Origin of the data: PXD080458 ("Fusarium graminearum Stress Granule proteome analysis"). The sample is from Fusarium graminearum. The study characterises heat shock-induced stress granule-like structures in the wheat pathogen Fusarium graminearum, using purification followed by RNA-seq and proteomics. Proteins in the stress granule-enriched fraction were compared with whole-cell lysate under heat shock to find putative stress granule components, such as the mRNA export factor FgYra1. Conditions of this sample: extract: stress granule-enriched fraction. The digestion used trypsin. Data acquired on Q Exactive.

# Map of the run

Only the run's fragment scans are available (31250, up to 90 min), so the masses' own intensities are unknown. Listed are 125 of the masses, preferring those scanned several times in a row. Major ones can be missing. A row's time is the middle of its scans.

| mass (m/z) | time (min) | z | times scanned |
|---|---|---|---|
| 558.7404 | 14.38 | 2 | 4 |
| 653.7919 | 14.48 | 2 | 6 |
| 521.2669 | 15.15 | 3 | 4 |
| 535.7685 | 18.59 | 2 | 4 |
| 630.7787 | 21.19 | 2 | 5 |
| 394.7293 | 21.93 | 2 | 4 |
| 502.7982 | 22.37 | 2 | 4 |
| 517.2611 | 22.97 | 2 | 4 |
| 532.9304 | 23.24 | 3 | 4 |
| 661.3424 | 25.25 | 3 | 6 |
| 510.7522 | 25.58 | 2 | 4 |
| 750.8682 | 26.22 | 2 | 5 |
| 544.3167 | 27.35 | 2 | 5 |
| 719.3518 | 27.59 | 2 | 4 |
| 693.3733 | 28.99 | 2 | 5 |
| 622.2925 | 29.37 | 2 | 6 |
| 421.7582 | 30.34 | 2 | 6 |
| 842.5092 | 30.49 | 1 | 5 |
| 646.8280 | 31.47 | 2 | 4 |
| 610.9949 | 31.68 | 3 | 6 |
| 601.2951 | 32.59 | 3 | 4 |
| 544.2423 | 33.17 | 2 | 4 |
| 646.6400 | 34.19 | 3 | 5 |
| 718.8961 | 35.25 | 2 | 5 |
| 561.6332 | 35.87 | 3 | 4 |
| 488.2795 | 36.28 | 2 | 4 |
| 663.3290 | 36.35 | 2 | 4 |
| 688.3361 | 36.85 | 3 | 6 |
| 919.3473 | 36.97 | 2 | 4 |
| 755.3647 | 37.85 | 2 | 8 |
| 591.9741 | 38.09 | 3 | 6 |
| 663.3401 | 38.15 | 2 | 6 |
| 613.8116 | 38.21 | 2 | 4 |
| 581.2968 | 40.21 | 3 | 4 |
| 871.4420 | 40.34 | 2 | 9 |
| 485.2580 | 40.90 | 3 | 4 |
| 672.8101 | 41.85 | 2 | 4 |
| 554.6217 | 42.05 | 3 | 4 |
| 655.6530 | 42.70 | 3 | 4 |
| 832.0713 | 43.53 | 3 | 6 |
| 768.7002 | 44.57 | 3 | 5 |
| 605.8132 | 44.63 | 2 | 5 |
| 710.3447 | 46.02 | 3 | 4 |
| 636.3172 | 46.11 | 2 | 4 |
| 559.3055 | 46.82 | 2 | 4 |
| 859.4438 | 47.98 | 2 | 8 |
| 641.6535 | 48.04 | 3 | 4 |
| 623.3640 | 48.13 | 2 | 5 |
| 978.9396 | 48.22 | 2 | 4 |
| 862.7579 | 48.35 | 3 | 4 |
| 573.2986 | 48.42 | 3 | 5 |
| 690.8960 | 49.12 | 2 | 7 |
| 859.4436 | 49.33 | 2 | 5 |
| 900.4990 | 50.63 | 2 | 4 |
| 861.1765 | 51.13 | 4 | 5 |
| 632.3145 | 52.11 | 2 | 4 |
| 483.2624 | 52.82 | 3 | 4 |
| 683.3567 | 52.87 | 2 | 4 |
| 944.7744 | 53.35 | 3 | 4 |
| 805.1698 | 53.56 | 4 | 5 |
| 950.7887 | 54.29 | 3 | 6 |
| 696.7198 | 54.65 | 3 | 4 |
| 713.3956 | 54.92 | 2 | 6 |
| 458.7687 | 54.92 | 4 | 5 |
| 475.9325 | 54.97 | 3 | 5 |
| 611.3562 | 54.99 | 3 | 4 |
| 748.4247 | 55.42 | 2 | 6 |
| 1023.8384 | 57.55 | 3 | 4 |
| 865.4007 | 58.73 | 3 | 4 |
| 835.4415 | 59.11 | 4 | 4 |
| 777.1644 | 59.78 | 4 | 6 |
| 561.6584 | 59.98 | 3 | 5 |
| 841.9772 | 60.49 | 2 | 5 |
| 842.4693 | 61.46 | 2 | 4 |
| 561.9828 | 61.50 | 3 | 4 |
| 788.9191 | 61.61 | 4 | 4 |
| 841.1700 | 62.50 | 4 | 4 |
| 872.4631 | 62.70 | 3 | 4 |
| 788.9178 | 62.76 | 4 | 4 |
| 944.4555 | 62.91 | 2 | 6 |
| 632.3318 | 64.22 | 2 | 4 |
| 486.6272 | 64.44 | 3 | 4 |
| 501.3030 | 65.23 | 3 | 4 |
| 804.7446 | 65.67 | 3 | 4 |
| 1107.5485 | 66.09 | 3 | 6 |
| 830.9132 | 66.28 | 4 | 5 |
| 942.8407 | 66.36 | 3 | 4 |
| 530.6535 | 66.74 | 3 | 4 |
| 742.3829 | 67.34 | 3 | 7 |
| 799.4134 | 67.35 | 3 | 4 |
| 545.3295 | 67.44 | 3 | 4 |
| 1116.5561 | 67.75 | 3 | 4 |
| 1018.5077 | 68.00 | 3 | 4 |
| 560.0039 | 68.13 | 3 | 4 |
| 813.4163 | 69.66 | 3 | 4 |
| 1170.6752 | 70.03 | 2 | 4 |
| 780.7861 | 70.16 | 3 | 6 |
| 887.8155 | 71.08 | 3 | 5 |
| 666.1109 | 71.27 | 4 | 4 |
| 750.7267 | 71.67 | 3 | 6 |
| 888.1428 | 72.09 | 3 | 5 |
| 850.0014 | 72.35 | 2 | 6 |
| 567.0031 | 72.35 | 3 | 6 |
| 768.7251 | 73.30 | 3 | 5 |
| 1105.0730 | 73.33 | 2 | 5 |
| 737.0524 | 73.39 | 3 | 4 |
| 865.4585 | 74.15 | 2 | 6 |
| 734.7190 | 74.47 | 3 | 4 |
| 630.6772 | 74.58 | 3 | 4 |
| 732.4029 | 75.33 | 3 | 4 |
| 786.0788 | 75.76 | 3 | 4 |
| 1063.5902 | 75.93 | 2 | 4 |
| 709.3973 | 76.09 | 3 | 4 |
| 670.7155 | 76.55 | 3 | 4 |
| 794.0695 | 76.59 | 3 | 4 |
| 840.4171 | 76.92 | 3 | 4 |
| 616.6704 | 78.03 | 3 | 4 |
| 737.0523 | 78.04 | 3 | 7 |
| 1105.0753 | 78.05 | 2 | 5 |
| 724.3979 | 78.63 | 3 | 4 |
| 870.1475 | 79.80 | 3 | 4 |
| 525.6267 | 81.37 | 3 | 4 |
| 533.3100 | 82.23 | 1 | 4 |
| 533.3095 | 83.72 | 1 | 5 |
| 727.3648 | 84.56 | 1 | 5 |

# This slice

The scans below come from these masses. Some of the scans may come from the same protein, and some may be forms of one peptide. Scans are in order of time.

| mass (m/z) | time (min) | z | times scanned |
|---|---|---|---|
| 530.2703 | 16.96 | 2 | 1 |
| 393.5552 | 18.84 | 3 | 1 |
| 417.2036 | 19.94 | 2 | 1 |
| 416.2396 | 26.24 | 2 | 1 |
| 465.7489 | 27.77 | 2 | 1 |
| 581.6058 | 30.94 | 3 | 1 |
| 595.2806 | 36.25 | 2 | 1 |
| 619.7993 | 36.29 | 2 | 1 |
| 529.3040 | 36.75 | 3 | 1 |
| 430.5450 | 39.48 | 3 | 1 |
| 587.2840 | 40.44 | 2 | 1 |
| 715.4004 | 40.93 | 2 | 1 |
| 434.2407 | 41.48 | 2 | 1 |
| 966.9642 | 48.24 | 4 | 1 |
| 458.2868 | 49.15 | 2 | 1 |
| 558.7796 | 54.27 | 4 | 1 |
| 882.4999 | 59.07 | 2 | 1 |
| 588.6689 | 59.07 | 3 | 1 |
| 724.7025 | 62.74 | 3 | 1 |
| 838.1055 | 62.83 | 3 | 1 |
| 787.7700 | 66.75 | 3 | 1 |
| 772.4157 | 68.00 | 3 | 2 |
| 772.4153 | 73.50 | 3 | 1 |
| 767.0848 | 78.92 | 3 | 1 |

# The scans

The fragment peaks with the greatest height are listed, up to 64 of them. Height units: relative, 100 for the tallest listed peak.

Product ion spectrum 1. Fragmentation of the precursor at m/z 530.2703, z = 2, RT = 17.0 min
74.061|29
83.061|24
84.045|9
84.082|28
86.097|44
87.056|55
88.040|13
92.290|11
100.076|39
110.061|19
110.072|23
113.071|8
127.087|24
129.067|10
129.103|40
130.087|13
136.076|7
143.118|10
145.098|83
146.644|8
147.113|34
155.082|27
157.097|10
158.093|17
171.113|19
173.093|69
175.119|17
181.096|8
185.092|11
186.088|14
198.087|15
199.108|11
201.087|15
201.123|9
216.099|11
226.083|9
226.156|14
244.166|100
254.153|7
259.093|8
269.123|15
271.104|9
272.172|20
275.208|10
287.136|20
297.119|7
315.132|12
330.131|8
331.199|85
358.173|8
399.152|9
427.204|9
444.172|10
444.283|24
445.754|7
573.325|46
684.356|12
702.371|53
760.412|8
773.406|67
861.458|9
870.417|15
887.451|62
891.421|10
Sequence: ATNAEEISPK
Conf.: very strong
Source protein: Cytoskeleton assembly control protein Sla2 (FUG_LOCUS251699, A0A2H3H7M2, Gibberella zeae)
Peaks accounted for: y2 at 244.166; y3 at 331.199; a2 at 145.098; b2 at 173.093; y7 at 773.406; y8 at 887.451; immonium N at 87.056; y6 at 702.371; y5 at 573.325; immonium L/I at 86.097; y1-H2O at 129.103; y1 at 147.113; immonium T at 74.061; immonium K-NH3 at 84.082; b2-H2O at 155.082; y4 at 444.283; b3 at 287.136; internal-NA-CO at 158.093; internal-AE at 201.087; y8-NH3 at 870.417; internal-TN-H2O at 198.087; b3-H2O at 269.123; y2-H2O at 226.156; internal-NA at 186.088; y1-NH3 at 130.087; y6-H2O at 684.356; internal-NAE at 315.132; internal-TN at 216.099; internal-SP at 185.092; internal-SP-CO at 157.097; internal-NAEE at 444.172; immonium E-H2O at 84.045; internal-IS at 201.123; internal-EE at 259.093; internal-AEE at 330.131; b4 at 358.173; internal-NAE-H2O at 297.119

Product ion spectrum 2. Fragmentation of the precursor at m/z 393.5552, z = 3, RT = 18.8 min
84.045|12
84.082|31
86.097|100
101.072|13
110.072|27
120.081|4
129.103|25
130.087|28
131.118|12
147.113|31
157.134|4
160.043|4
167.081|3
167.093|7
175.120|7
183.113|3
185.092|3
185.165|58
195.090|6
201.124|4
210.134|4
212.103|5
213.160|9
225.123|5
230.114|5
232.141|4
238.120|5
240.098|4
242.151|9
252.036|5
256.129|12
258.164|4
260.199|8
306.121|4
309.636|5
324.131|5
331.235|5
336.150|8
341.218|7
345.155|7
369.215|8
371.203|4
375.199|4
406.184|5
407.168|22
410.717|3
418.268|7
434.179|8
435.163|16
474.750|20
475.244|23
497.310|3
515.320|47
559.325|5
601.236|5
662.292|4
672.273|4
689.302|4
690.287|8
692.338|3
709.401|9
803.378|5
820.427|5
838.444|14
Sequence: VLQEGHPSALK
Conf.: very strong
Source protein: Cytoskeleton assembly control protein Sla2 (FUG_LOCUS251699, A0A2H3H7M2, Gibberella zeae)
Peaks accounted for: immonium L/I at 86.097; a2 at 185.165; y5 at 515.320; y1 at 147.113; immonium K-NH3 at 84.082; y1-NH3 at 130.087; immonium H at 110.072; y1-H2O at 129.103; y9-NH3^2 at 475.244; y9-H2O^2 at 474.750; y8 at 838.444; immonium Q at 101.072; internal-PSA at 256.129; immonium E-H2O at 84.045; y7 at 709.401; internal-LQ at 242.151; b2 at 213.160; y2 at 260.199; internal-PSAL at 369.215; y4 at 418.268; internal-GH-CO at 167.093; b3 at 341.218; internal-GH at 195.090; internal-PSA-H2O at 238.120; y3 at 331.235; internal-EGH at 324.131; y8-H2O at 820.427; y4-NH3^2 at 201.124; internal-EGH-H2O at 306.121; y5^2 at 258.164; y5-H2O at 497.310; y8-H2O^2 at 410.717; internal-PS at 185.092; internal-PS-H2O at 167.081

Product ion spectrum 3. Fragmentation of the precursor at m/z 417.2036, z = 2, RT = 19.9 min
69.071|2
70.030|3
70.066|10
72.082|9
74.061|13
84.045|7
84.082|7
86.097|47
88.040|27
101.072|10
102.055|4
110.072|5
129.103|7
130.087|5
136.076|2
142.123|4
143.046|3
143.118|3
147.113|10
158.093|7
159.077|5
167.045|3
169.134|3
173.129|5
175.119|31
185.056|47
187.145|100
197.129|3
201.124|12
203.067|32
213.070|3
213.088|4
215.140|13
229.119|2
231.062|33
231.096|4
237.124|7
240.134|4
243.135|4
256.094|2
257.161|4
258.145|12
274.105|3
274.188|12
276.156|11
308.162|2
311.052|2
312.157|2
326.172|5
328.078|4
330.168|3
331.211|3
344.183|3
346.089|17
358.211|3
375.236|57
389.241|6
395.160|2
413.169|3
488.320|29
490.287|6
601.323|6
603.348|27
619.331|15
Sequence: DDDITVR
Conf.: very strong
Source protein: Amino acid transporter transmembrane domain-containing protein (FUG_LOCUS512007, A0A4E9EJR9, Gibberella zeae)
Peaks accounted for: internal-IT-CO at 187.145; y3 at 375.236; immonium L/I at 86.097; b2 at 231.062; a2 at 203.067; y1 at 175.119; y4 at 488.320; a1 at 88.040; y5 at 603.348; b3 at 346.089; immonium T at 74.061; internal-IT at 215.140; y2 at 274.188; internal-TV at 201.124; immonium V at 72.082; y1-NH3 at 158.093; internal-TV-CO at 173.129; y2-NH3 at 257.161; b3-H2O at 328.078; y3-NH3 at 358.211; internal-DIT at 330.168; internal-IT-H2O at 197.129; internal-DIT-H2O at 312.157; internal-DI at 229.119

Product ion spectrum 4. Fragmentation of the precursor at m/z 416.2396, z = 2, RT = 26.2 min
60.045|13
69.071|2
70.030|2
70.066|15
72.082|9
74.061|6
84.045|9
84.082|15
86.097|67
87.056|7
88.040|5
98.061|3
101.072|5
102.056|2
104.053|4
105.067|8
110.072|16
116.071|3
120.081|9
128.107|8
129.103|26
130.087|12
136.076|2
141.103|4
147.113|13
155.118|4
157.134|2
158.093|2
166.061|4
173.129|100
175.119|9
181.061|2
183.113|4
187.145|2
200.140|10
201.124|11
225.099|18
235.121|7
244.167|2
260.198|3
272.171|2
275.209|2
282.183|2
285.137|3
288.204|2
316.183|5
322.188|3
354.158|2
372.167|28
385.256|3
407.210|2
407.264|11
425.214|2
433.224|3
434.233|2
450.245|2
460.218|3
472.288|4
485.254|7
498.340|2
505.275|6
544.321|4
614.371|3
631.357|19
Sequence: SISHFLK
Conf.: very strong
Source protein: Amino acid transporter transmembrane domain-containing protein (FUG_LOCUS512007, A0A4E9EJR9, Gibberella zeae)
Peaks accounted for: a2 at 173.129; immonium L/I at 86.097; internal-SHF at 372.167; y1-H2O at 129.103; y5 at 631.357; internal-SH at 225.099; immonium H at 110.072; immonium K-NH3 at 84.082; y1 at 147.113; a1 at 60.045; y1-NH3 at 130.087; b2 at 201.124; y3 at 407.264; immonium F at 120.081; internal-ISHF at 485.254; y5^2 at 316.183; b2-H2O at 183.113; y4 at 544.321; y2 at 260.198; internal-HF at 285.137; internal-SHF-H2O at 354.158; b4-H2O at 407.210; b4 at 425.214

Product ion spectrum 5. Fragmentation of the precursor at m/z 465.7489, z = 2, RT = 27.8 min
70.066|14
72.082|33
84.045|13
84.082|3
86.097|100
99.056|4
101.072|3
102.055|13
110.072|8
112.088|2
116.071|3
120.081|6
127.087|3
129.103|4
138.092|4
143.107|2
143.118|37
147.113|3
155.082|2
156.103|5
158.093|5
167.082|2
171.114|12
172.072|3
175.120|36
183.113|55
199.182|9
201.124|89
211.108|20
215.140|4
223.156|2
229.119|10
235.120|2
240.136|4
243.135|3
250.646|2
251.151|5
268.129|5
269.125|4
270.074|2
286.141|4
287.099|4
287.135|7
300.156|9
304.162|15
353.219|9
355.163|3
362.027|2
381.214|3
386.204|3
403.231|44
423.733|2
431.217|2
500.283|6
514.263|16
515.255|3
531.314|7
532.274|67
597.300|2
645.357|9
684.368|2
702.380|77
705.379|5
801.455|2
Sequence: EVGLEVER
Conf.: very strong
Source protein: Amino acid transporter transmembrane domain-containing protein (FUG_LOCUS512007, A0A4E9EJR9, Gibberella zeae)
Peaks accounted for: immonium L/I at 86.097; a2 at 201.124; y6 at 702.380; y4 at 532.274; y3 at 403.231; internal-GL-CO at 143.118; y1 at 175.120; immonium V at 72.082; b2-H2O at 211.108; y4-H2O at 514.263; y2 at 304.162; a1 at 102.055; immonium E-H2O at 84.045; internal-GL at 171.114; b2 at 229.119; internal-GLE at 300.156; y5 at 645.357; y2-NH3 at 287.135; y1-NH3 at 158.093; b3-H2O at 268.129; internal-LE-CO at 215.140; b3 at 286.141; internal-LE at 243.135; y3-NH3 at 386.204; b4-H2O at 381.214; y6-H2O at 684.368; y7 at 801.455; immonium R-NH3 at 112.088

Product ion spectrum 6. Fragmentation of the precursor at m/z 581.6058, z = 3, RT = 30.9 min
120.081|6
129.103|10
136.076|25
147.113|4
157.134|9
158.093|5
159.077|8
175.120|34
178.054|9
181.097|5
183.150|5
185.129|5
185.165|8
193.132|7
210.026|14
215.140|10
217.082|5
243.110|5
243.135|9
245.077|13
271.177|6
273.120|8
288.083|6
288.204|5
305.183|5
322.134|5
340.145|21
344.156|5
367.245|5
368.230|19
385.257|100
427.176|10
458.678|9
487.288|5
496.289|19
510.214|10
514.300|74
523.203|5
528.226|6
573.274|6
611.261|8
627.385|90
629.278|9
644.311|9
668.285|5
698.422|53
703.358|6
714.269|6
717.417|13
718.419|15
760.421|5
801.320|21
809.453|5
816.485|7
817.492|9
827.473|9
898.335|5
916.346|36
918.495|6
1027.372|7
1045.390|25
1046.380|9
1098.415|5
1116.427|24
Sequence: AMHSTTGDDEALEPLR
Conf.: very strong
Source protein: Cytoskeleton assembly control protein Sla2 (FUG_LOCUS251699, A0A2H3H7M2, Gibberella zeae)
Peaks accounted for: y3 at 385.257; y5 at 627.385; y4 at 514.300; y6 at 698.422; b9 at 916.346; y1 at 175.120; b10 at 1045.390; b11 at 1116.427; b8 at 801.320; b3 at 340.145; y3-NH3 at 368.230; y4-H2O at 496.289; internal-DE at 245.077; b4 at 427.176; internal-LE-CO at 215.140; b5-H2O at 510.214; internal-AL-CO at 157.134; b6 at 629.278; b9^2 at 458.678; internal-LE at 243.135; internal-TG at 159.077; b6-H2O at 611.261; y3^2 at 193.132; y2-NH3 at 271.177; b5 at 528.226; internal-GDD at 288.083; internal-AL at 185.129; y2 at 288.204; b3-H2O at 322.134; b9-H2O at 898.335; b10^2 at 523.203; y3-H2O at 367.245; b7-H2O at 668.285; y1-NH3 at 158.093; internal-DE-CO at 217.082; y7-H2O at 809.453; b11-H2O at 1098.415

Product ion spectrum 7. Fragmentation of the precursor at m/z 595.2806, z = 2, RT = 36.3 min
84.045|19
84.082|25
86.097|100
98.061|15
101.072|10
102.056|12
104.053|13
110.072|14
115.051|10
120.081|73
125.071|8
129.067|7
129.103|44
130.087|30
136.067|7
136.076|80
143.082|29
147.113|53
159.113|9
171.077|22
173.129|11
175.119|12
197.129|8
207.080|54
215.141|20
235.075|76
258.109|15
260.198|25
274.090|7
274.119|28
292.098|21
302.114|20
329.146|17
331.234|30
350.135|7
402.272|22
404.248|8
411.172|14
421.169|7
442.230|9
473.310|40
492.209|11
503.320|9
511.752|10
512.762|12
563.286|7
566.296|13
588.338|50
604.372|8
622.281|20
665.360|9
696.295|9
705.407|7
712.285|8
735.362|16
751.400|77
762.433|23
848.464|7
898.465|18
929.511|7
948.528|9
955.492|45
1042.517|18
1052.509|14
Sequence: M(ox)SGFYDAAALK
Conf.: very strong
Source protein: Amino acid transporter transmembrane domain-containing protein (FUG_LOCUS512007, A0A4E9EJR9, Gibberella zeae)
Peaks accounted for: immonium L/I at 86.097; immonium Y at 136.076; y7 at 751.400; b2 at 235.075; immonium F at 120.081; a2 at 207.080; y1 at 147.113; y6 at 588.338; y9 at 955.492; y1-H2O at 129.103; y5 at 473.310; y3 at 331.234; y1-NH3 at 130.087; internal-AA at 143.082; immonium K-NH3 at 84.082; y2 at 260.198; y4 at 402.272; b2-CH4SO at 171.077; b3 at 292.098; y10 at 1042.517; y8 at 898.465; internal-DAAA at 329.146; internal-DAA at 258.109; immonium M at 104.053; y10-H2O^2 at 512.762; p-CH4SO^2 at 563.286; internal-YDAA at 421.169; b3-H2O at 274.090; internal-YDA at 350.135

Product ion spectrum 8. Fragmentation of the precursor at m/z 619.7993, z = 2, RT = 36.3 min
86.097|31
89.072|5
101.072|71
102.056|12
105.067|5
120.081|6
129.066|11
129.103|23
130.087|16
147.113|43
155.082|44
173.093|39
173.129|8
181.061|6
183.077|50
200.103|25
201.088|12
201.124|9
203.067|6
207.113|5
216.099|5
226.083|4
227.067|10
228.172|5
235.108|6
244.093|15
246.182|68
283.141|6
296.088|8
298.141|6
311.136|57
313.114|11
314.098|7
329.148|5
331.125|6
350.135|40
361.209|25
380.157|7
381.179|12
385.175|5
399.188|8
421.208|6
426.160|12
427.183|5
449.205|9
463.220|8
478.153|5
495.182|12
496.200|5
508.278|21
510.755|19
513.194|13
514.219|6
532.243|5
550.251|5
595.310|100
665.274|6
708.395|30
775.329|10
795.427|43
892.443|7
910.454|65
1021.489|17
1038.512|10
Sequence: EAQDSISFDVK
Conf.: very strong
Source protein: Amino acid transporter transmembrane domain-containing protein (FUG_LOCUS512007, A0A4E9EJR9, Gibberella zeae)
Peaks accounted for: y5 at 595.310; immonium Q at 101.072; y2 at 246.182; y8 at 910.454; b3-H2O at 311.136; b2-H2O at 183.077; y7 at 795.427; y1 at 147.113; internal-SFD at 350.135; a2 at 173.093; immonium L/I at 86.097; y6 at 708.395; y3 at 361.209; internal-AQ at 200.103; y1-H2O at 129.103; y4 at 508.278; y9-H2O^2 at 510.755; y9-NH3 at 1021.489; y1-NH3 at 130.087; internal-QD at 244.093; b5-H2O at 513.194; b4-H2O at 426.160; a1 at 102.056; b2 at 201.088; internal-QDS-H2O at 313.114; y9 at 1038.512; internal-SFDV at 449.205; internal-SI at 201.124; internal-ISFD at 463.220; internal-SI-CO at 173.129; y8-H2O at 892.443; internal-DS at 203.067; internal-SF at 235.108; internal-QDS at 331.125; immonium F at 120.081; internal-QD-CO at 216.099; y2-H2O at 228.172; internal-SF-CO at 207.113; b3 at 329.148

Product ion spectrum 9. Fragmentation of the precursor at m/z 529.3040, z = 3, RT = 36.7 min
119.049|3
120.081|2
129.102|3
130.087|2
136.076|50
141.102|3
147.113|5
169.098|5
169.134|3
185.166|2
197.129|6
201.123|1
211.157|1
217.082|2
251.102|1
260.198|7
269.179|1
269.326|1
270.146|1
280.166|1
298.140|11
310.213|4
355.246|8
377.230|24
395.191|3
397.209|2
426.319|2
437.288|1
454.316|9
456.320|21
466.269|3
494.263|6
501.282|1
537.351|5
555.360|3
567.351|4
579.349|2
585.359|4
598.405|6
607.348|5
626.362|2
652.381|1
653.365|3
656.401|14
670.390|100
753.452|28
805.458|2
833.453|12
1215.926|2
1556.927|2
Sequence: RVVVTDYPAEPVLK
Conf.: very strong
Source protein: Amino acid transporter transmembrane domain-containing protein (FUG_LOCUS512007, A0A4E9EJR9, Gibberella zeae)
Peaks accounted for: b6 at 670.390; immonium Y at 136.076; y7 at 753.452; y7^2 at 377.230; y4 at 456.320; y6 at 656.401; b7 at 833.453; internal-PAE at 298.140; b4 at 454.316; b3 at 355.246; y2 at 260.198; internal-PV at 197.129; internal-PAEPV at 494.263; b5-H2O at 537.351; internal-PA at 169.098; internal-PAEPVL at 607.348; y1 at 147.113; y5 at 585.359; y5-H2O at 567.351; internal-PVL at 310.213; b6-NH3 at 653.365; internal-PV-CO at 169.134; internal-PA-CO at 141.102; y1-H2O at 129.102; b5 at 555.360; internal-PAEP at 395.191; y1-NH3 at 130.087; a7 at 805.458; a4 at 426.319; b2-NH3^2 at 120.081; internal-TD at 217.082; internal-AEPV at 397.209; b4-NH3 at 437.288; b6-H2O at 652.381; internal-VT at 201.123; b5-H2O^2 at 269.179

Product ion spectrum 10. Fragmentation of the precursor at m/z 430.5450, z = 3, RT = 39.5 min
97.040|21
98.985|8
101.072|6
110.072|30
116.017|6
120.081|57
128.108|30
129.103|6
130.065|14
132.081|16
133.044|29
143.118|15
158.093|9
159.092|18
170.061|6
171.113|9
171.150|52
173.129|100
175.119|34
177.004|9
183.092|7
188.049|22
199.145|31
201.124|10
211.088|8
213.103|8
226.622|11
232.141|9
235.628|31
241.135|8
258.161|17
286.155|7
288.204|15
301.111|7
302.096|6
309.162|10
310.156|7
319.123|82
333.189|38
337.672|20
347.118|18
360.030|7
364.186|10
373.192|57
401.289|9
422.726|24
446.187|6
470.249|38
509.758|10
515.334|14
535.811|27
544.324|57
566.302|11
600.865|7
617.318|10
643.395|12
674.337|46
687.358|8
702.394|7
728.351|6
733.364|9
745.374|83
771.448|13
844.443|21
Sequence: C(cam)WVVAGFHTGR
Conf.: very strong
Source protein: Amino acid transporter transmembrane domain-containing protein (FUG_LOCUS512007, A0A4E9EJR9, Gibberella zeae)
Peaks accounted for: y7 at 745.374; a2 at 319.123; immonium F at 120.081; y7^2 at 373.192; internal-VV-CO at 171.150; y6 at 674.337; y3 at 333.189; y4 at 470.249; y1 at 175.119; internal-VV at 199.145; y4^2 at 235.628; immonium H at 110.072; a1 at 133.044; y8^2 at 422.726; y8 at 844.443; y6^2 at 337.672; b2 at 347.118; immonium W at 159.092; internal-WV-CO at 258.161; internal-VA-CO at 143.118; y4-H2O^2 at 226.622; y5 at 617.318; y5^2 at 309.162; y7-H2O^2 at 364.186; internal-VA at 171.113; y1-NH3 at 158.093; y2 at 232.141; internal-WV at 286.155; b3 at 446.187; y7-NH3 at 728.351

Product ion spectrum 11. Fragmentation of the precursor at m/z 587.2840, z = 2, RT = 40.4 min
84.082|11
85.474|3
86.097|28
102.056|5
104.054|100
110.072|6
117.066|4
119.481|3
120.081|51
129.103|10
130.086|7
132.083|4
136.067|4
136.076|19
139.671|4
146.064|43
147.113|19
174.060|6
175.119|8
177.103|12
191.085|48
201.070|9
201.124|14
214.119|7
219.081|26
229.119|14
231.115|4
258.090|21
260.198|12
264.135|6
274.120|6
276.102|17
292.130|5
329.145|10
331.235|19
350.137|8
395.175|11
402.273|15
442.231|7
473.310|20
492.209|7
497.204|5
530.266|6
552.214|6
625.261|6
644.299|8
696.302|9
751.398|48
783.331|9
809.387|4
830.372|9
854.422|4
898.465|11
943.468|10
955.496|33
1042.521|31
Against scan 7, this peptide measures about 15.99 Da lighter. Recurring here: scan 7's y2, y3, y4, y5, y7, y8, y9 and y10. Shifted by that mass: that scan's b2 to 219.081, b3 to 276.102.
Sequence: MSGFYDAAALK
Conf.: very strong
Source protein: Amino acid transporter transmembrane domain-containing protein (FUG_LOCUS512007, A0A4E9EJR9, Gibberella zeae)
Peaks accounted for: immonium M at 104.054; immonium F at 120.081; y7 at 751.398; a2 at 191.085; y9 at 955.496; y10 at 1042.521; immonium L/I at 86.097; b2 at 219.081; b3-H2O at 258.090; y5 at 473.310; immonium Y at 136.076; y1 at 147.113; y3 at 331.235; b3 at 276.102; y4 at 402.273; y2 at 260.198; y8 at 898.465; immonium K-NH3 at 84.082; y1-H2O at 129.103; internal-DAAA at 329.145; b2-H2O at 201.070; internal-YDA at 350.137; y1-NH3 at 130.086; internal-AAA at 214.119; internal-SGF-H2O at 274.120; internal-FYDA at 497.204; internal-SGF at 292.130

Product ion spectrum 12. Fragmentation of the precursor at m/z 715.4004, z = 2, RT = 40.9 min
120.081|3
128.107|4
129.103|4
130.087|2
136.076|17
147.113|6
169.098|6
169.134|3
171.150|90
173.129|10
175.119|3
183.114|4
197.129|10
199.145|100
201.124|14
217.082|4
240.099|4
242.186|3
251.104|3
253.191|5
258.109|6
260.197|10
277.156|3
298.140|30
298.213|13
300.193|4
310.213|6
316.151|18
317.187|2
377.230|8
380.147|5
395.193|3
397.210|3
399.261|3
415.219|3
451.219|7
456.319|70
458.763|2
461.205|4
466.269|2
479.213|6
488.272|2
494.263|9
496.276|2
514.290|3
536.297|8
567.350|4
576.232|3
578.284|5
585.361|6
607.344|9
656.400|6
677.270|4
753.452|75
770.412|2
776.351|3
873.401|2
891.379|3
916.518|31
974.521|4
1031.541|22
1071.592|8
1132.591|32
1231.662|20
Compared with scan 9, the neutral mass is about 156.10 Da lighter. Recurring here: that scan's y1, y2, y4, y5, y6, y7 and y7^2. Shifted by that mass: scan 9's b3 to 199.145 (b2 here), b4 to 298.213 (b3 here), b5 to 399.261 (b4 here), b6 to 514.290 (b5 here).
Sequence: VVVTDYPAEPVLK
Conf.: very strong
Source protein: Amino acid transporter transmembrane domain-containing protein (FUG_LOCUS512007, A0A4E9EJR9, Gibberella zeae)
Peaks accounted for: b2 at 199.145; a2 at 171.150; y7 at 753.452; y4 at 456.319; y10 at 1132.591; y8 at 916.518; internal-PAE at 298.140; y9 at 1031.541; y11 at 1231.662; internal-VTD at 316.151; immonium Y at 136.076; internal-VT at 201.124; b3 at 298.213; internal-PV at 197.129; internal-VT-CO at 173.129; y2 at 260.197; internal-PAEPVL at 607.344; internal-PAEPV at 494.263; y7^2 at 377.230; y5 at 585.361; internal-PVL at 310.213; internal-PA at 169.098; internal-VTDY at 479.213; y6 at 656.400; y1 at 147.113; internal-TDY at 380.147; internal-VVT at 300.193; y5-H2O at 567.350; y1-H2O at 129.103; internal-VT-H2O at 183.114; internal-YPAE at 461.205; internal-TD at 217.082; internal-PAEP at 395.193; internal-PV-CO at 169.134; internal-VVTD at 415.219; y2-H2O at 242.186; internal-AEPV at 397.210; b5 at 514.290; b4 at 399.261; y8^2 at 458.763; b5-H2O at 496.276; y1-NH3 at 130.087

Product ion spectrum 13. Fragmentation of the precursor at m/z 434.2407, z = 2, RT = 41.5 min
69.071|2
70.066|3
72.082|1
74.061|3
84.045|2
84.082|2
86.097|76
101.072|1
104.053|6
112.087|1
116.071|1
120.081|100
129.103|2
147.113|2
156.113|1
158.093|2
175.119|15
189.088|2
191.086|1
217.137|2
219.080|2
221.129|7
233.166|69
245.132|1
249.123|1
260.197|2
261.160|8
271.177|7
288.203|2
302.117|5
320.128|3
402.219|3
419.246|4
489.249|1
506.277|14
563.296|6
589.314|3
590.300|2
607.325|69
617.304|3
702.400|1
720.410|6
Sequence: FITSMLR
Conf.: very strong
Source protein: Cytoskeleton assembly control protein Sla2 (FUG_LOCUS251699, A0A2H3H7M2, Gibberella zeae)
Peaks accounted for: immonium F at 120.081; immonium L/I at 86.097; y5 at 607.325; a2 at 233.166; y1 at 175.119; y4 at 506.277; b2 at 261.160; y2-NH3 at 271.177; y6 at 720.410; immonium M at 104.053; internal-TSM-H2O at 302.117; y3 at 419.246; immonium T at 74.061; y5-H2O at 589.314; y3-NH3 at 402.219; internal-TSM at 320.128; y5-NH3 at 590.300; y2 at 288.203; y1-NH3 at 158.093; internal-TS at 189.088; internal-SM at 219.080; y6-H2O at 702.400; y4-NH3^2 at 245.132; y4-NH3 at 489.249; immonium R-NH3 at 112.087; internal-SM-CO at 191.086

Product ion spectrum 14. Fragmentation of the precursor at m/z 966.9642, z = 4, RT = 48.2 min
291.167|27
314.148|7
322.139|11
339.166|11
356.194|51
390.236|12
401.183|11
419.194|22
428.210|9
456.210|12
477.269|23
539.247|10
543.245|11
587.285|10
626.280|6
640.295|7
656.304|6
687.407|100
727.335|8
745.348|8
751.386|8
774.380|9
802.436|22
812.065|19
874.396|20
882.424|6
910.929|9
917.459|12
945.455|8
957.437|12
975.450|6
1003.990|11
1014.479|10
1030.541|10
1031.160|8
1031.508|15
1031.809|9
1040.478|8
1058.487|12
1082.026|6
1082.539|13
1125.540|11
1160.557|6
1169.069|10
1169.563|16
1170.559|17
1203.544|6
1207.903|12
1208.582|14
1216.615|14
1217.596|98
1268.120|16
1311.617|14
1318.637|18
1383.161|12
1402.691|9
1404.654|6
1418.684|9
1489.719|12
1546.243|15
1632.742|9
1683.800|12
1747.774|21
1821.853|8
Sequence: NIQPSFSPASAETTPSSGVSVHGHSWGELDDPLSVSGK
Conf.: very strong
Source protein: Amino acid transporter transmembrane domain-containing protein (FUG_LOCUS512007, A0A4E9EJR9, Gibberella zeae)
Peaks accounted for: y7 at 687.407; y24^2 at 1217.596; b3 at 356.194; y3 at 291.167; y5 at 477.269; internal-PSFS at 419.194; y8 at 802.436; y24^3 at 812.065; y26^2 at 1318.637; y35^3 at 1170.559; y23^2 isotope at 1169.563; y25^2 at 1268.120; y31^2 at 1546.243; y12 at 1216.615; y24-H2O^2 at 1208.582; b11-H2O at 1082.539; y9 at 917.459; y4 at 390.236; internal-PASAE at 456.210; y27^2 at 1383.161; y16 at 1683.800; y14 at 1489.719; y22^2 at 1125.540; b3-NH3 at 339.166; y19^2 at 1003.990; internal-SFS at 322.139; y23^2 at 1169.069; y10 at 1030.541; internal-PSFSPA at 587.285; y17^2 at 910.929; y13 at 1402.691; y28^2 at 1418.684; b7 at 774.380; y31^3 at 1031.160; y21^2 at 1082.026; y23-NH3^2 at 1160.557

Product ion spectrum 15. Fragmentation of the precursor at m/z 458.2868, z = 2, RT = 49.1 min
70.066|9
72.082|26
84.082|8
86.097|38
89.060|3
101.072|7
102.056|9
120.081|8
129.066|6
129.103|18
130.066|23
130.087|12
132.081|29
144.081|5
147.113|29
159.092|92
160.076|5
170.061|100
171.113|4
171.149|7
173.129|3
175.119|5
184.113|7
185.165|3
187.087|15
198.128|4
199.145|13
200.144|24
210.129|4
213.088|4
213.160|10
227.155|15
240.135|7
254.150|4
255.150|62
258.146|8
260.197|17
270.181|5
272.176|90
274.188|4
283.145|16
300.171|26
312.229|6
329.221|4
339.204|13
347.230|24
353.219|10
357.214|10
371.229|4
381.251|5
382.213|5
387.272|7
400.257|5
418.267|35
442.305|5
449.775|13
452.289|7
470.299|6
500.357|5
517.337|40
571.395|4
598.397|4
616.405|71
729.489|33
Sequence: WLVVASLK
Conf.: very strong
Source protein: Amino acid transporter transmembrane domain-containing protein (FUG_LOCUS512007, A0A4E9EJR9, Gibberella zeae)
Peaks accounted for: immonium W at 159.092; a2 at 272.176; y6 at 616.405; y5 at 517.337; immonium L/I at 86.097; y4 at 418.267; y7 at 729.489; y1 at 147.113; b2 at 300.171; immonium V at 72.082; y3 at 347.230; y1-H2O at 129.103; y2 at 260.197; p-NH3^2 at 449.775; internal-VV at 199.145; y1-NH3 at 130.087; internal-LV at 213.160; internal-VVAS at 357.214; immonium K-NH3 at 84.082; internal-VAS at 258.146; internal-VV-CO at 171.149; internal-VAS-H2O at 240.135; internal-LVV at 312.229; y4-H2O at 400.257; internal-VVA at 270.181; internal-VASL at 371.229; y3-H2O at 329.221; y6-H2O at 598.397; internal-VA at 171.113; internal-LV-CO at 185.165

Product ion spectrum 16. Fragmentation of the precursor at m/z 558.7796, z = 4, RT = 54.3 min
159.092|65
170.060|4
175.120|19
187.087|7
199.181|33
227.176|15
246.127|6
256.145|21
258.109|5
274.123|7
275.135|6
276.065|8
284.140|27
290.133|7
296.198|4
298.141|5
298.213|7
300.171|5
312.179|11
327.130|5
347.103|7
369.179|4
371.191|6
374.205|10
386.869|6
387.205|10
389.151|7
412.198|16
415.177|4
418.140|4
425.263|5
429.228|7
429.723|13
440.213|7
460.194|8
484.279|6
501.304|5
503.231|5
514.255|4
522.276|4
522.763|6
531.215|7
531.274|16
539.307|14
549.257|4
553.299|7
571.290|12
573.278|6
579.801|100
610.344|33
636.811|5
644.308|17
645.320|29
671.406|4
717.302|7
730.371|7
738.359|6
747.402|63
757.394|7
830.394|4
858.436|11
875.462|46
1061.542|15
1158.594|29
Sequence: IIAADC(cam)LWMPWQHANLHR
Conf.: very strong
Source protein: Amino acid transporter transmembrane domain-containing protein (FUG_LOCUS512007, A0A4E9EJR9, Gibberella zeae)
Peaks accounted for: y9^2 at 579.801; immonium W at 159.092; y6 at 747.402; y7 at 875.462; a2 at 199.181; y5 at 610.344; y9 at 1158.594; y10^2 at 645.320; internal-PW at 284.140; internal-PW-CO at 256.145; y1 at 175.120; b6 at 644.308; y8^2 at 531.274; internal-PWQ at 412.198; y8 at 1061.542; b2 at 227.176; y4 at 539.307; y7-NH3^2 at 429.723; y9-NH3^2 at 571.290; y2 at 312.179; y7-NH3 at 858.436; y6^2 at 374.205; internal-DC(cam) at 276.065; b3 at 298.213; internal-ADC(cam) at 347.103; internal-DC(cam)L at 389.151; internal-C(cam)L at 274.123; b7 at 757.394; y6-NH3 at 730.371; y9^3 at 386.869; internal-C(cam)L-CO at 246.127; b5 at 484.279; y8-NH3^2 at 522.763; internal-IAAD at 371.191; y11^2 at 738.359; internal-AAD at 258.109; internal-LW at 300.171; y10-NH3^2 at 636.811; y3 at 425.263; y4-NH3 at 522.276; internal-AADC(cam) at 418.140; internal-PWQH at 549.257

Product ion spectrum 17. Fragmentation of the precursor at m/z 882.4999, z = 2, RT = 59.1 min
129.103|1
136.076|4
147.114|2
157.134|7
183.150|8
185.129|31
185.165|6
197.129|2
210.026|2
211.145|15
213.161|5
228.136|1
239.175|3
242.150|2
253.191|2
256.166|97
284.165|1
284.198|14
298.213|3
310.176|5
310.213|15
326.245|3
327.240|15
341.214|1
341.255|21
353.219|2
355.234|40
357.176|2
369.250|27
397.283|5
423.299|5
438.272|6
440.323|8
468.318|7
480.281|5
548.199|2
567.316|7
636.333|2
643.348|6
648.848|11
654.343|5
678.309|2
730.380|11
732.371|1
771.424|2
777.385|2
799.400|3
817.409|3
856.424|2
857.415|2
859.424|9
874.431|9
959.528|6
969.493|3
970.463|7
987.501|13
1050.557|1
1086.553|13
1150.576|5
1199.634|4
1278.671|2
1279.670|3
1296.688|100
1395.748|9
Sequence: IAALVPLVQESYGIYK
Conf.: very strong
Source protein: Cytoskeleton assembly control protein Sla2 (FUG_LOCUS251699, A0A2H3H7M2, Gibberella zeae)
Peaks accounted for: y11 at 1296.688; b3 at 256.166; internal-AALV at 355.234; b2 at 185.129; b4 at 369.250; a4 at 341.255; internal-PL at 211.145; internal-LVP at 310.213; internal-ALV at 284.198; y9 at 1086.553; y11^2 at 648.848; y6 at 730.380; y7 at 859.424; y12 at 1395.748; internal-PL-CO at 183.150; a5 at 440.323; a2 at 157.134; internal-PLVQE at 567.316; b5 at 468.318; y8-NH3 at 970.463; y5 at 643.348; internal-LV-CO at 185.165; internal-PLVQ at 438.272; y4 at 480.281; internal-PLVQES at 654.343; internal-LV at 213.161; y2 at 310.176; internal-LVPL at 423.299; y10 at 1199.634; immonium Y at 136.076; y11-NH3 at 1279.670; y11-H2O at 1278.671; y1 at 147.114; internal-VP at 197.129; internal-VQE at 357.176; y1-H2O at 129.103; internal-VQ at 228.136

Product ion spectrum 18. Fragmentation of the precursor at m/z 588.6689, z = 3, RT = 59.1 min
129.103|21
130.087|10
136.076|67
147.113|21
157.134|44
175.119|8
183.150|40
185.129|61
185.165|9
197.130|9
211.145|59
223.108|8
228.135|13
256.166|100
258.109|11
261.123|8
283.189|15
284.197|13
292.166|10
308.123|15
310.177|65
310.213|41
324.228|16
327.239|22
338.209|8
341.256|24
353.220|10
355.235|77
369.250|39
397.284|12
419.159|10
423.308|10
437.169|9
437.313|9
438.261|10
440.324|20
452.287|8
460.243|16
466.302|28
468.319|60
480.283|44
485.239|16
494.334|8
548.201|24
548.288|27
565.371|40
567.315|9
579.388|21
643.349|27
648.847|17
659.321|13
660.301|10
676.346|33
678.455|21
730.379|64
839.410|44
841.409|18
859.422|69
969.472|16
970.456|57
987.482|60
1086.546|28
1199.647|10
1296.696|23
Same neutral mass as scan 17, in a different charge state and at about the same time. The peaks in common include that scan's y2, y4, y5, y6, y7, y9, y11 and y11^2.
Sequence: IAALVPLVQESYGIYK
Conf.: very strong
Source protein: Cytoskeleton assembly control protein Sla2 (FUG_LOCUS251699, A0A2H3H7M2, Gibberella zeae)
Peaks accounted for: b3 at 256.166; internal-AALV at 355.235; y7 at 859.422; immonium Y at 136.076; y2 at 310.177; y6 at 730.379; b2 at 185.129; y8 at 987.482; b5 at 468.319; internal-PL at 211.145; y8-NH3 at 970.456; y4 at 480.283; a2 at 157.134; internal-LVP at 310.213; internal-PL-CO at 183.150; b6 at 565.371; b4 at 369.250; y9 at 1086.546; y5 at 643.349; a4 at 341.256; y11 at 1296.696; y1 at 147.113; y1-H2O at 129.103; b7 at 678.455; a5 at 440.324; y7-H2O at 841.409; y11^2 at 648.847; y8-H2O at 969.472; y8-H2O^2 at 485.239; internal-SYG at 308.123; internal-VQ at 228.135; internal-ALV at 284.197; internal-QE at 258.109; y1-NH3 at 130.087; y2-H2O at 292.166; internal-VP at 197.130; internal-PLVQE at 567.315; internal-ESYG at 437.169

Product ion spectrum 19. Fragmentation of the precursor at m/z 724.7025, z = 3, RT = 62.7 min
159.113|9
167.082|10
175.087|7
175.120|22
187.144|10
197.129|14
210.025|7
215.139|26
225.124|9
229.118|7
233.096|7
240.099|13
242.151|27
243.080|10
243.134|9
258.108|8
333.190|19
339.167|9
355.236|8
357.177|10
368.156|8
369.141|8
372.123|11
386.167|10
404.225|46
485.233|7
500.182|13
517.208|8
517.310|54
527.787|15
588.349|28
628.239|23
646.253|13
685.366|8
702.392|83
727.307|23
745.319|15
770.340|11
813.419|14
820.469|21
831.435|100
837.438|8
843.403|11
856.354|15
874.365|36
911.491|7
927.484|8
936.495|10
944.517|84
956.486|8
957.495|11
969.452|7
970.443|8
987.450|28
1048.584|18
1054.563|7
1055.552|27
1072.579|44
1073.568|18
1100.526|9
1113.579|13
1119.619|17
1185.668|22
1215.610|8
Sequence: EMEQQVEILQLENALASAR
Conf.: very strong
Source protein: Cytoskeleton assembly control protein Sla2 (FUG_LOCUS251699, A0A2H3H7M2, Gibberella zeae)
Peaks accounted for: y8 at 831.435; y9 at 944.517; y7 at 702.392; y5 at 517.310; y4 at 404.225; y10 at 1072.579; b7 at 874.365; b8 at 987.450; y6 at 588.349; internal-LQ at 242.151; y10-NH3 at 1055.552; internal-EI-CO at 215.139; b6-H2O at 727.307; b5-H2O at 628.239; y1 at 175.120; y11 at 1185.668; y3 at 333.190; b6 at 745.319; b7-H2O at 856.354; y10-H2O^2 at 527.787; y8-H2O at 813.419; b5 at 646.253; internal-EQ-H2O at 240.099; b4-H2O at 500.182; b3-H2O at 372.123; internal-QVE at 357.177; internal-EQQ at 386.167; b2-H2O at 243.080; b9 at 1100.526; internal-QVE-H2O at 339.167; internal-EI at 243.134; internal-EI-H2O at 225.124; internal-EQ at 258.108; internal-MEQQ at 517.208; internal-ILQ at 355.236; y7-NH3 at 685.366; internal-EQQ-H2O at 368.156; a2 at 233.096; internal-VE at 229.118; y10-H2O at 1054.563

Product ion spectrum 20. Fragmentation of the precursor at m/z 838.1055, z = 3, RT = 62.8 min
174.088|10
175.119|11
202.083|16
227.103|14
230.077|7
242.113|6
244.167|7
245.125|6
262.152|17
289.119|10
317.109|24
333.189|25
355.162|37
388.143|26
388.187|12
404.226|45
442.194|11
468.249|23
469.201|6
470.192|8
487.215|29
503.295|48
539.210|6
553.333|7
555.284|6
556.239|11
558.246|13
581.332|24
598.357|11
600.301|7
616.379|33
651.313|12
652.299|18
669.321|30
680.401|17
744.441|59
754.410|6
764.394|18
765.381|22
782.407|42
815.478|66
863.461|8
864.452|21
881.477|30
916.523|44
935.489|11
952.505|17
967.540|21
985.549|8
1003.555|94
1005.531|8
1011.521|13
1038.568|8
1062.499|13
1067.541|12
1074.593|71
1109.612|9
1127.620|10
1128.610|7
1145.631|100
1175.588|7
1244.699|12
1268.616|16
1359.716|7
Sequence: NSPEQLIVASNDVAASTAQLVAASR
Conf.: very strong
Source protein: Cytoskeleton assembly control protein Sla2 (FUG_LOCUS251699, A0A2H3H7M2, Gibberella zeae)
Peaks accounted for: y12 at 1145.631; y10 at 1003.555; y11 at 1074.593; y8 at 815.478; y7 at 744.441; y5 at 503.295; y4 at 404.226; y9 at 916.523; b7 at 782.407; internal-PEQ at 355.162; y6 at 616.379; b8 at 881.477; b6 at 669.321; y3 at 333.189; internal-PEQLI at 581.332; internal-SND at 317.109; internal-PEQL at 468.249; b7-NH3 at 765.381; b8-NH3 at 864.452; b6-NH3 at 652.299; b7-H2O at 764.394; b9 at 952.505; y2 at 262.152; internal-PEQLIV at 680.401; b12 at 1268.616; b2 at 202.083; internal-PE at 227.103; b6-H2O at 651.313; y13 at 1244.699; y1 at 175.119; b5 at 556.239; b9-NH3 at 935.489; internal-SPEQ at 442.194; a2 at 174.088; y12-H2O at 1127.620; b8-H2O at 863.461; y10-H2O at 985.549; y14 at 1359.716; internal-ND at 230.077; y12-NH3 at 1128.610; a7 at 754.410; y2-NH3 at 245.125; b5-NH3 at 539.210

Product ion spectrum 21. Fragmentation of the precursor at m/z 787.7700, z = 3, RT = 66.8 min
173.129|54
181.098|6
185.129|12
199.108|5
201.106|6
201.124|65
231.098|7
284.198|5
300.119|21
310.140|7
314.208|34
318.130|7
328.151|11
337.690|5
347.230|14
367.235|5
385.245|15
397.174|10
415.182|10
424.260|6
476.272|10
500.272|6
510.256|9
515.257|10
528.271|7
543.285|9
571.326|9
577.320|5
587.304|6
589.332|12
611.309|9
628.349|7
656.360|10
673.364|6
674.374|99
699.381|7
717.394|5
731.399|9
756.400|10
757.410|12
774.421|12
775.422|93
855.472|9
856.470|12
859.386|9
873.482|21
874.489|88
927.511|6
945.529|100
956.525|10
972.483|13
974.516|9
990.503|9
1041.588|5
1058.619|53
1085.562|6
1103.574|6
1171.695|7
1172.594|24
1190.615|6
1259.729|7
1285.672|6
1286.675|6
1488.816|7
Sequence: TVLAGFGAGVTESLLAVTPTESIK
Conf.: very strong
Source protein: Uncharacterized protein (FUG_LOCUS562554, A0A2H3GZT3, Gibberella zeae)
Peaks accounted for: y9 at 945.529; y6 at 674.374; y7 at 775.422; y8 at 874.489; b2 at 201.124; a2 at 173.129; y10 at 1058.619; b3 at 314.208; b13-H2O at 1172.594; b10 at 873.482; internal-TES-H2O at 300.119; b4 at 385.245; y3 at 347.230; internal-LA at 185.129; b9 at 774.421; y7-H2O at 757.410; b6 at 589.332; internal-PTE at 328.151; y4 at 476.272; y6-H2O at 656.360; internal-PTES at 415.182; b11-H2O at 956.525; b9-H2O at 756.400; b10-H2O at 855.472; b6-H2O at 571.326; b8-H2O at 699.381; internal-PTESI at 528.271; b7-H2O at 628.349; internal-PTE-H2O at 310.140; internal-TE at 231.098; internal-TES at 318.130; y14 at 1488.816; y11 at 1171.695; b12 at 1103.574; y9-H2O at 927.511; b5-H2O at 424.260; b13 at 1190.615; internal-TP-H2O at 181.098; b12-H2O at 1085.562; b14-H2O isotope at 1286.675; b14-H2O at 1285.672; internal-TP at 199.108; b8 at 717.394; internal-VLA at 284.198; y5 at 577.320; b4-H2O at 367.235; y6^2 at 337.690; y10-NH3 at 1041.588

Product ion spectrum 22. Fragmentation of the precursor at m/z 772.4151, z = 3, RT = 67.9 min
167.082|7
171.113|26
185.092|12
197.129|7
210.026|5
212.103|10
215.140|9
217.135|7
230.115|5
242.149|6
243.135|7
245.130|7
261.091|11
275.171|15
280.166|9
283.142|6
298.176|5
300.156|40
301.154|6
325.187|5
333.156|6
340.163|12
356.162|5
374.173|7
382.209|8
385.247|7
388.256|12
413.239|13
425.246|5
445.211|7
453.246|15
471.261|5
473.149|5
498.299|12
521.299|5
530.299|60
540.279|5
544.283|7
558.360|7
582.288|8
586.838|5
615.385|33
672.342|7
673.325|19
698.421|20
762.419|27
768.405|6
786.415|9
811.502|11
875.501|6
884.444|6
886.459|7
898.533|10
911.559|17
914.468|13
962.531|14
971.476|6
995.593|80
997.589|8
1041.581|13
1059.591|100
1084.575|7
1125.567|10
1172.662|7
Sequence: GLEIMELGAGTALPSIM(ox)GGLLGAK
Conf.: very strong
Source protein: Amino acid transporter transmembrane domain-containing protein (FUG_LOCUS512007, A0A4E9EJR9, Gibberella zeae)
Peaks accounted for: y11 at 1059.591; y11-CH4SO at 995.593; y11^2 at 530.299; b3 at 300.156; y7 at 615.385; y8 at 762.419; b2 at 171.113; y8-CH4SO at 698.421; b6 at 673.325; y3 at 275.171; y10 at 962.531; b9 at 914.468; y11-H2O at 1041.581; b4 at 413.239; internal-PS at 185.092; y4 at 388.256; y11-CH4SO^2 at 498.299; internal-ME at 261.091; y9-CH4SO at 811.502; internal-AGT-H2O at 212.103; b12-H2O at 1125.567; y10-CH4SO at 898.533; internal-LPS-H2O at 280.166; b7 at 786.415; internal-LE-CO at 215.140; internal-EIM at 374.173; y6 at 558.360; internal-PSIM(ox) at 445.211; internal-LE at 243.135; internal-IM at 245.130; y12 at 1172.662; internal-PS-H2O at 167.082; a4 at 385.247; b5 at 544.283; internal-IM-CO at 217.135; y9 at 875.501; b7-H2O at 768.405; internal-LGA at 242.149; b10 at 971.476; internal-LPS at 298.176; internal-AGT at 230.115; y11-H2O^2 at 521.299; internal-EIM-H2O at 356.162; y12^2 at 586.838

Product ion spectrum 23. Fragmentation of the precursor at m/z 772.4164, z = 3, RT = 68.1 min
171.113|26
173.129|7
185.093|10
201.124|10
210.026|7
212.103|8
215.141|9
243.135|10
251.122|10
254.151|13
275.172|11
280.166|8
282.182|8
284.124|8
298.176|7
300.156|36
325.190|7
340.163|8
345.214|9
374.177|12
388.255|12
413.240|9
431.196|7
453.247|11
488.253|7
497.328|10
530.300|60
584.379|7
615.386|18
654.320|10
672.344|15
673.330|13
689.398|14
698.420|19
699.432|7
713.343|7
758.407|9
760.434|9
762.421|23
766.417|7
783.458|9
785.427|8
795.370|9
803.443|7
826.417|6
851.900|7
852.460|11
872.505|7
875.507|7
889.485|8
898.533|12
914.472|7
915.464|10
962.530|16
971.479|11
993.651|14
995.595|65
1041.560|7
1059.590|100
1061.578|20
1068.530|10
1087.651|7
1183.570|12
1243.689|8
The same precursor as scan 22 and at about the same time. Recurring here: that scan's y3, y4, y7, y8, y9, y10, y11 and y11^2.
Sequence: GLEIMELGAGTALPSIM(ox)GGLLGAK
Conf.: very strong
Source protein: Amino acid transporter transmembrane domain-containing protein (FUG_LOCUS512007, A0A4E9EJR9, Gibberella zeae)
Peaks accounted for: y11 at 1059.590; y11-CH4SO at 995.595; y11^2 at 530.300; b3 at 300.156; b2 at 171.113; y8 at 762.421; y8-CH4SO at 698.420; y7 at 615.386; y10 at 962.530; b6 at 673.330; y10-CH4SO at 898.533; y4 at 388.255; internal-EIM at 374.177; y3 at 275.172; b10 at 971.479; internal-PS at 185.093; y2-NH3 at 201.124; internal-LE at 243.135; b4 at 413.240; internal-LE-CO at 215.141; internal-LPS-H2O at 280.166; internal-ALP at 282.182; internal-MELG at 431.196; b9 at 914.472; p-H2O^3 at 766.417; y9 at 875.507; internal-LPS at 298.176

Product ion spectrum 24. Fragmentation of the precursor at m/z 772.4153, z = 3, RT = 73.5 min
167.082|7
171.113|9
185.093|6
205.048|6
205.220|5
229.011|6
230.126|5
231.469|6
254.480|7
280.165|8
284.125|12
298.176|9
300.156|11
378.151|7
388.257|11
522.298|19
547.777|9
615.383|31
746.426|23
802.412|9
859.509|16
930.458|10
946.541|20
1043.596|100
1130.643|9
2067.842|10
Same precursor as scan 22, but 6 min later. A modification may sit on another residue here, which would move the fragments between the two sites. Recurring here: that scan's b2, b3, y4 and y7.
Sequence: GLEIM(ox)ELGAGTALPSIMGGLLGAK
Conf.: strong
Source protein: Amino acid transporter transmembrane domain-containing protein (FUG_LOCUS512007, A0A4E9EJR9, Gibberella zeae)
Peaks accounted for: y11 at 1043.596; y7 at 615.383; y8 at 746.426; y10 at 946.541; y11^2 at 522.298; y9 at 859.509; b3 at 300.156; y4 at 388.257; b9 at 930.458; b2 at 171.113; internal-LPS at 298.176; b7 at 802.412; internal-LPS-H2O at 280.165; internal-PS-H2O at 167.082; internal-PS at 185.093

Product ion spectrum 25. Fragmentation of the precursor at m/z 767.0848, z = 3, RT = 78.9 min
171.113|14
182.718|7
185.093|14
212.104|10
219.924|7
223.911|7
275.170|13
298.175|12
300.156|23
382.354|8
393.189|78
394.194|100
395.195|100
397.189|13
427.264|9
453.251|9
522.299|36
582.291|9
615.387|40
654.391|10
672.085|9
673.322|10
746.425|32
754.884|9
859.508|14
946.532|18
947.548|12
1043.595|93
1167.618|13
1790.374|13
Against scan 22, this peptide measures about 15.99 Da lighter. Recurring here: scan 22's b2, b3, b6, y3 and y7. Moved by the same mass, divided by the ion's charge: that scan's y8 to 746.425, y9 to 859.508, y10 to 946.532, y11 to 1043.595, y11^2 to 522.299.
Sequence: GLEIMELGAGTALPSIMGGLLGAK
Conf.: strong
Source protein: Amino acid transporter transmembrane domain-containing protein (FUG_LOCUS512007, A0A4E9EJR9, Gibberella zeae)
Peaks accounted for: y11 at 1043.595; y7 at 615.387; y11^2 at 522.299; y8 at 746.425; b3 at 300.156; y10 at 946.532; y9 at 859.508; b2 at 171.113; y3 at 275.170; internal-LPS at 298.175; b6 at 673.322

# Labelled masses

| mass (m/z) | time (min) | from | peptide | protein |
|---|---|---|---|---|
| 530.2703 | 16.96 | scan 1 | ATNAEEISPK | Cytoskeleton assembly control protein Sla2 (A0A2H3H7M2) |
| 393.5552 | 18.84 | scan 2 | VLQEGHPSALK | Cytoskeleton assembly control protein Sla2 (A0A2H3H7M2) |
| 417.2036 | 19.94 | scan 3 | DDDITVR | Amino acid transporter transmembrane domain-containing protein (A0A4E9EJR9) |
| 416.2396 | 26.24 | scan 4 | SISHFLK | Amino acid transporter transmembrane domain-containing protein (A0A4E9EJR9) |
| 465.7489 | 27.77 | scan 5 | EVGLEVER | Amino acid transporter transmembrane domain-containing protein (A0A4E9EJR9) |
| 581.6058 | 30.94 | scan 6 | AMHSTTGDDEALEPLR | Cytoskeleton assembly control protein Sla2 (A0A2H3H7M2) |
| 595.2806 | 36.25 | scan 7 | M(ox)SGFYDAAALK | Amino acid transporter transmembrane domain-containing protein (A0A4E9EJR9) |
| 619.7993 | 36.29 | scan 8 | EAQDSISFDVK | Amino acid transporter transmembrane domain-containing protein (A0A4E9EJR9) |
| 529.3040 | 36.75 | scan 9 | RVVVTDYPAEPVLK | Amino acid transporter transmembrane domain-containing protein (A0A4E9EJR9) |
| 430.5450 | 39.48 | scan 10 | C(cam)WVVAGFHTGR | Amino acid transporter transmembrane domain-containing protein (A0A4E9EJR9) |
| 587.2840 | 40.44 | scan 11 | MSGFYDAAALK | Amino acid transporter transmembrane domain-containing protein (A0A4E9EJR9) |
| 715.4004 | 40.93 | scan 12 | VVVTDYPAEPVLK | Amino acid transporter transmembrane domain-containing protein (A0A4E9EJR9) |
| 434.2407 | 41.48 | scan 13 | FITSMLR | Cytoskeleton assembly control protein Sla2 (A0A2H3H7M2) |
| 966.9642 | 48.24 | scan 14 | NIQPSFSPASAETTPSSGVSVHGHSWGELDDPLSVSGK | Amino acid transporter transmembrane domain-containing protein (A0A4E9EJR9) |
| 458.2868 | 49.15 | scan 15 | WLVVASLK | Amino acid transporter transmembrane domain-containing protein (A0A4E9EJR9) |
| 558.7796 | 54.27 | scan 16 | IIAADC(cam)LWMPWQHANLHR | Amino acid transporter transmembrane domain-containing protein (A0A4E9EJR9) |
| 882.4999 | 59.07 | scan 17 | IAALVPLVQESYGIYK | Cytoskeleton assembly control protein Sla2 (A0A2H3H7M2) |
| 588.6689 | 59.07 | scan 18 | IAALVPLVQESYGIYK | Cytoskeleton assembly control protein Sla2 (A0A2H3H7M2) |
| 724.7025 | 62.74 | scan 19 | EMEQQVEILQLENALASAR | Cytoskeleton assembly control protein Sla2 (A0A2H3H7M2) |
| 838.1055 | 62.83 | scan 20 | NSPEQLIVASNDVAASTAQLVAASR | Cytoskeleton assembly control protein Sla2 (A0A2H3H7M2) |
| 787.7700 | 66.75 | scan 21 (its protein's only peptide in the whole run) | TVLAGFGAGVTESLLAVTPTESIK | Uncharacterized protein (A0A2H3GZT3) (rests on one peptide) |
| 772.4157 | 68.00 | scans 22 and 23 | GLEIMELGAGTALPSIM(ox)GGLLGAK | Amino acid transporter transmembrane domain-containing protein (A0A4E9EJR9) |
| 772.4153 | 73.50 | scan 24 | GLEIM(ox)ELGAGTALPSIMGGLLGAK | Amino acid transporter transmembrane domain-containing protein (A0A4E9EJR9) |
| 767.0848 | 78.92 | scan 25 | GLEIMELGAGTALPSIMGGLLGAK | Amino acid transporter transmembrane domain-containing protein (A0A4E9EJR9) |

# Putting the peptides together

- Scans 1, 2, 6, 13, 17, 18, 19 and 20: 7 peptides of Cytoskeleton assembly control protein Sla2 (FUG_LOCUS251699, A0A2H3H7M2, Gibberella zeae). These scans cover residues 24-33, 79-89, 195-233, 939-963 and 1022-1040 of its 1054 residues.
- Scans 3, 4, 5, 7, 8, 9, 10, 11, 12, 14, 15, 16, 22, 23, 24 and 25: 12 peptides of Amino acid transporter transmembrane domain-containing protein (FUG_LOCUS512007, A0A4E9EJR9, Gibberella zeae). These scans cover residues 585-633, 642-679, 685-709, 716-726, 729-747, 765-771 and 774-781 of its 785 residues.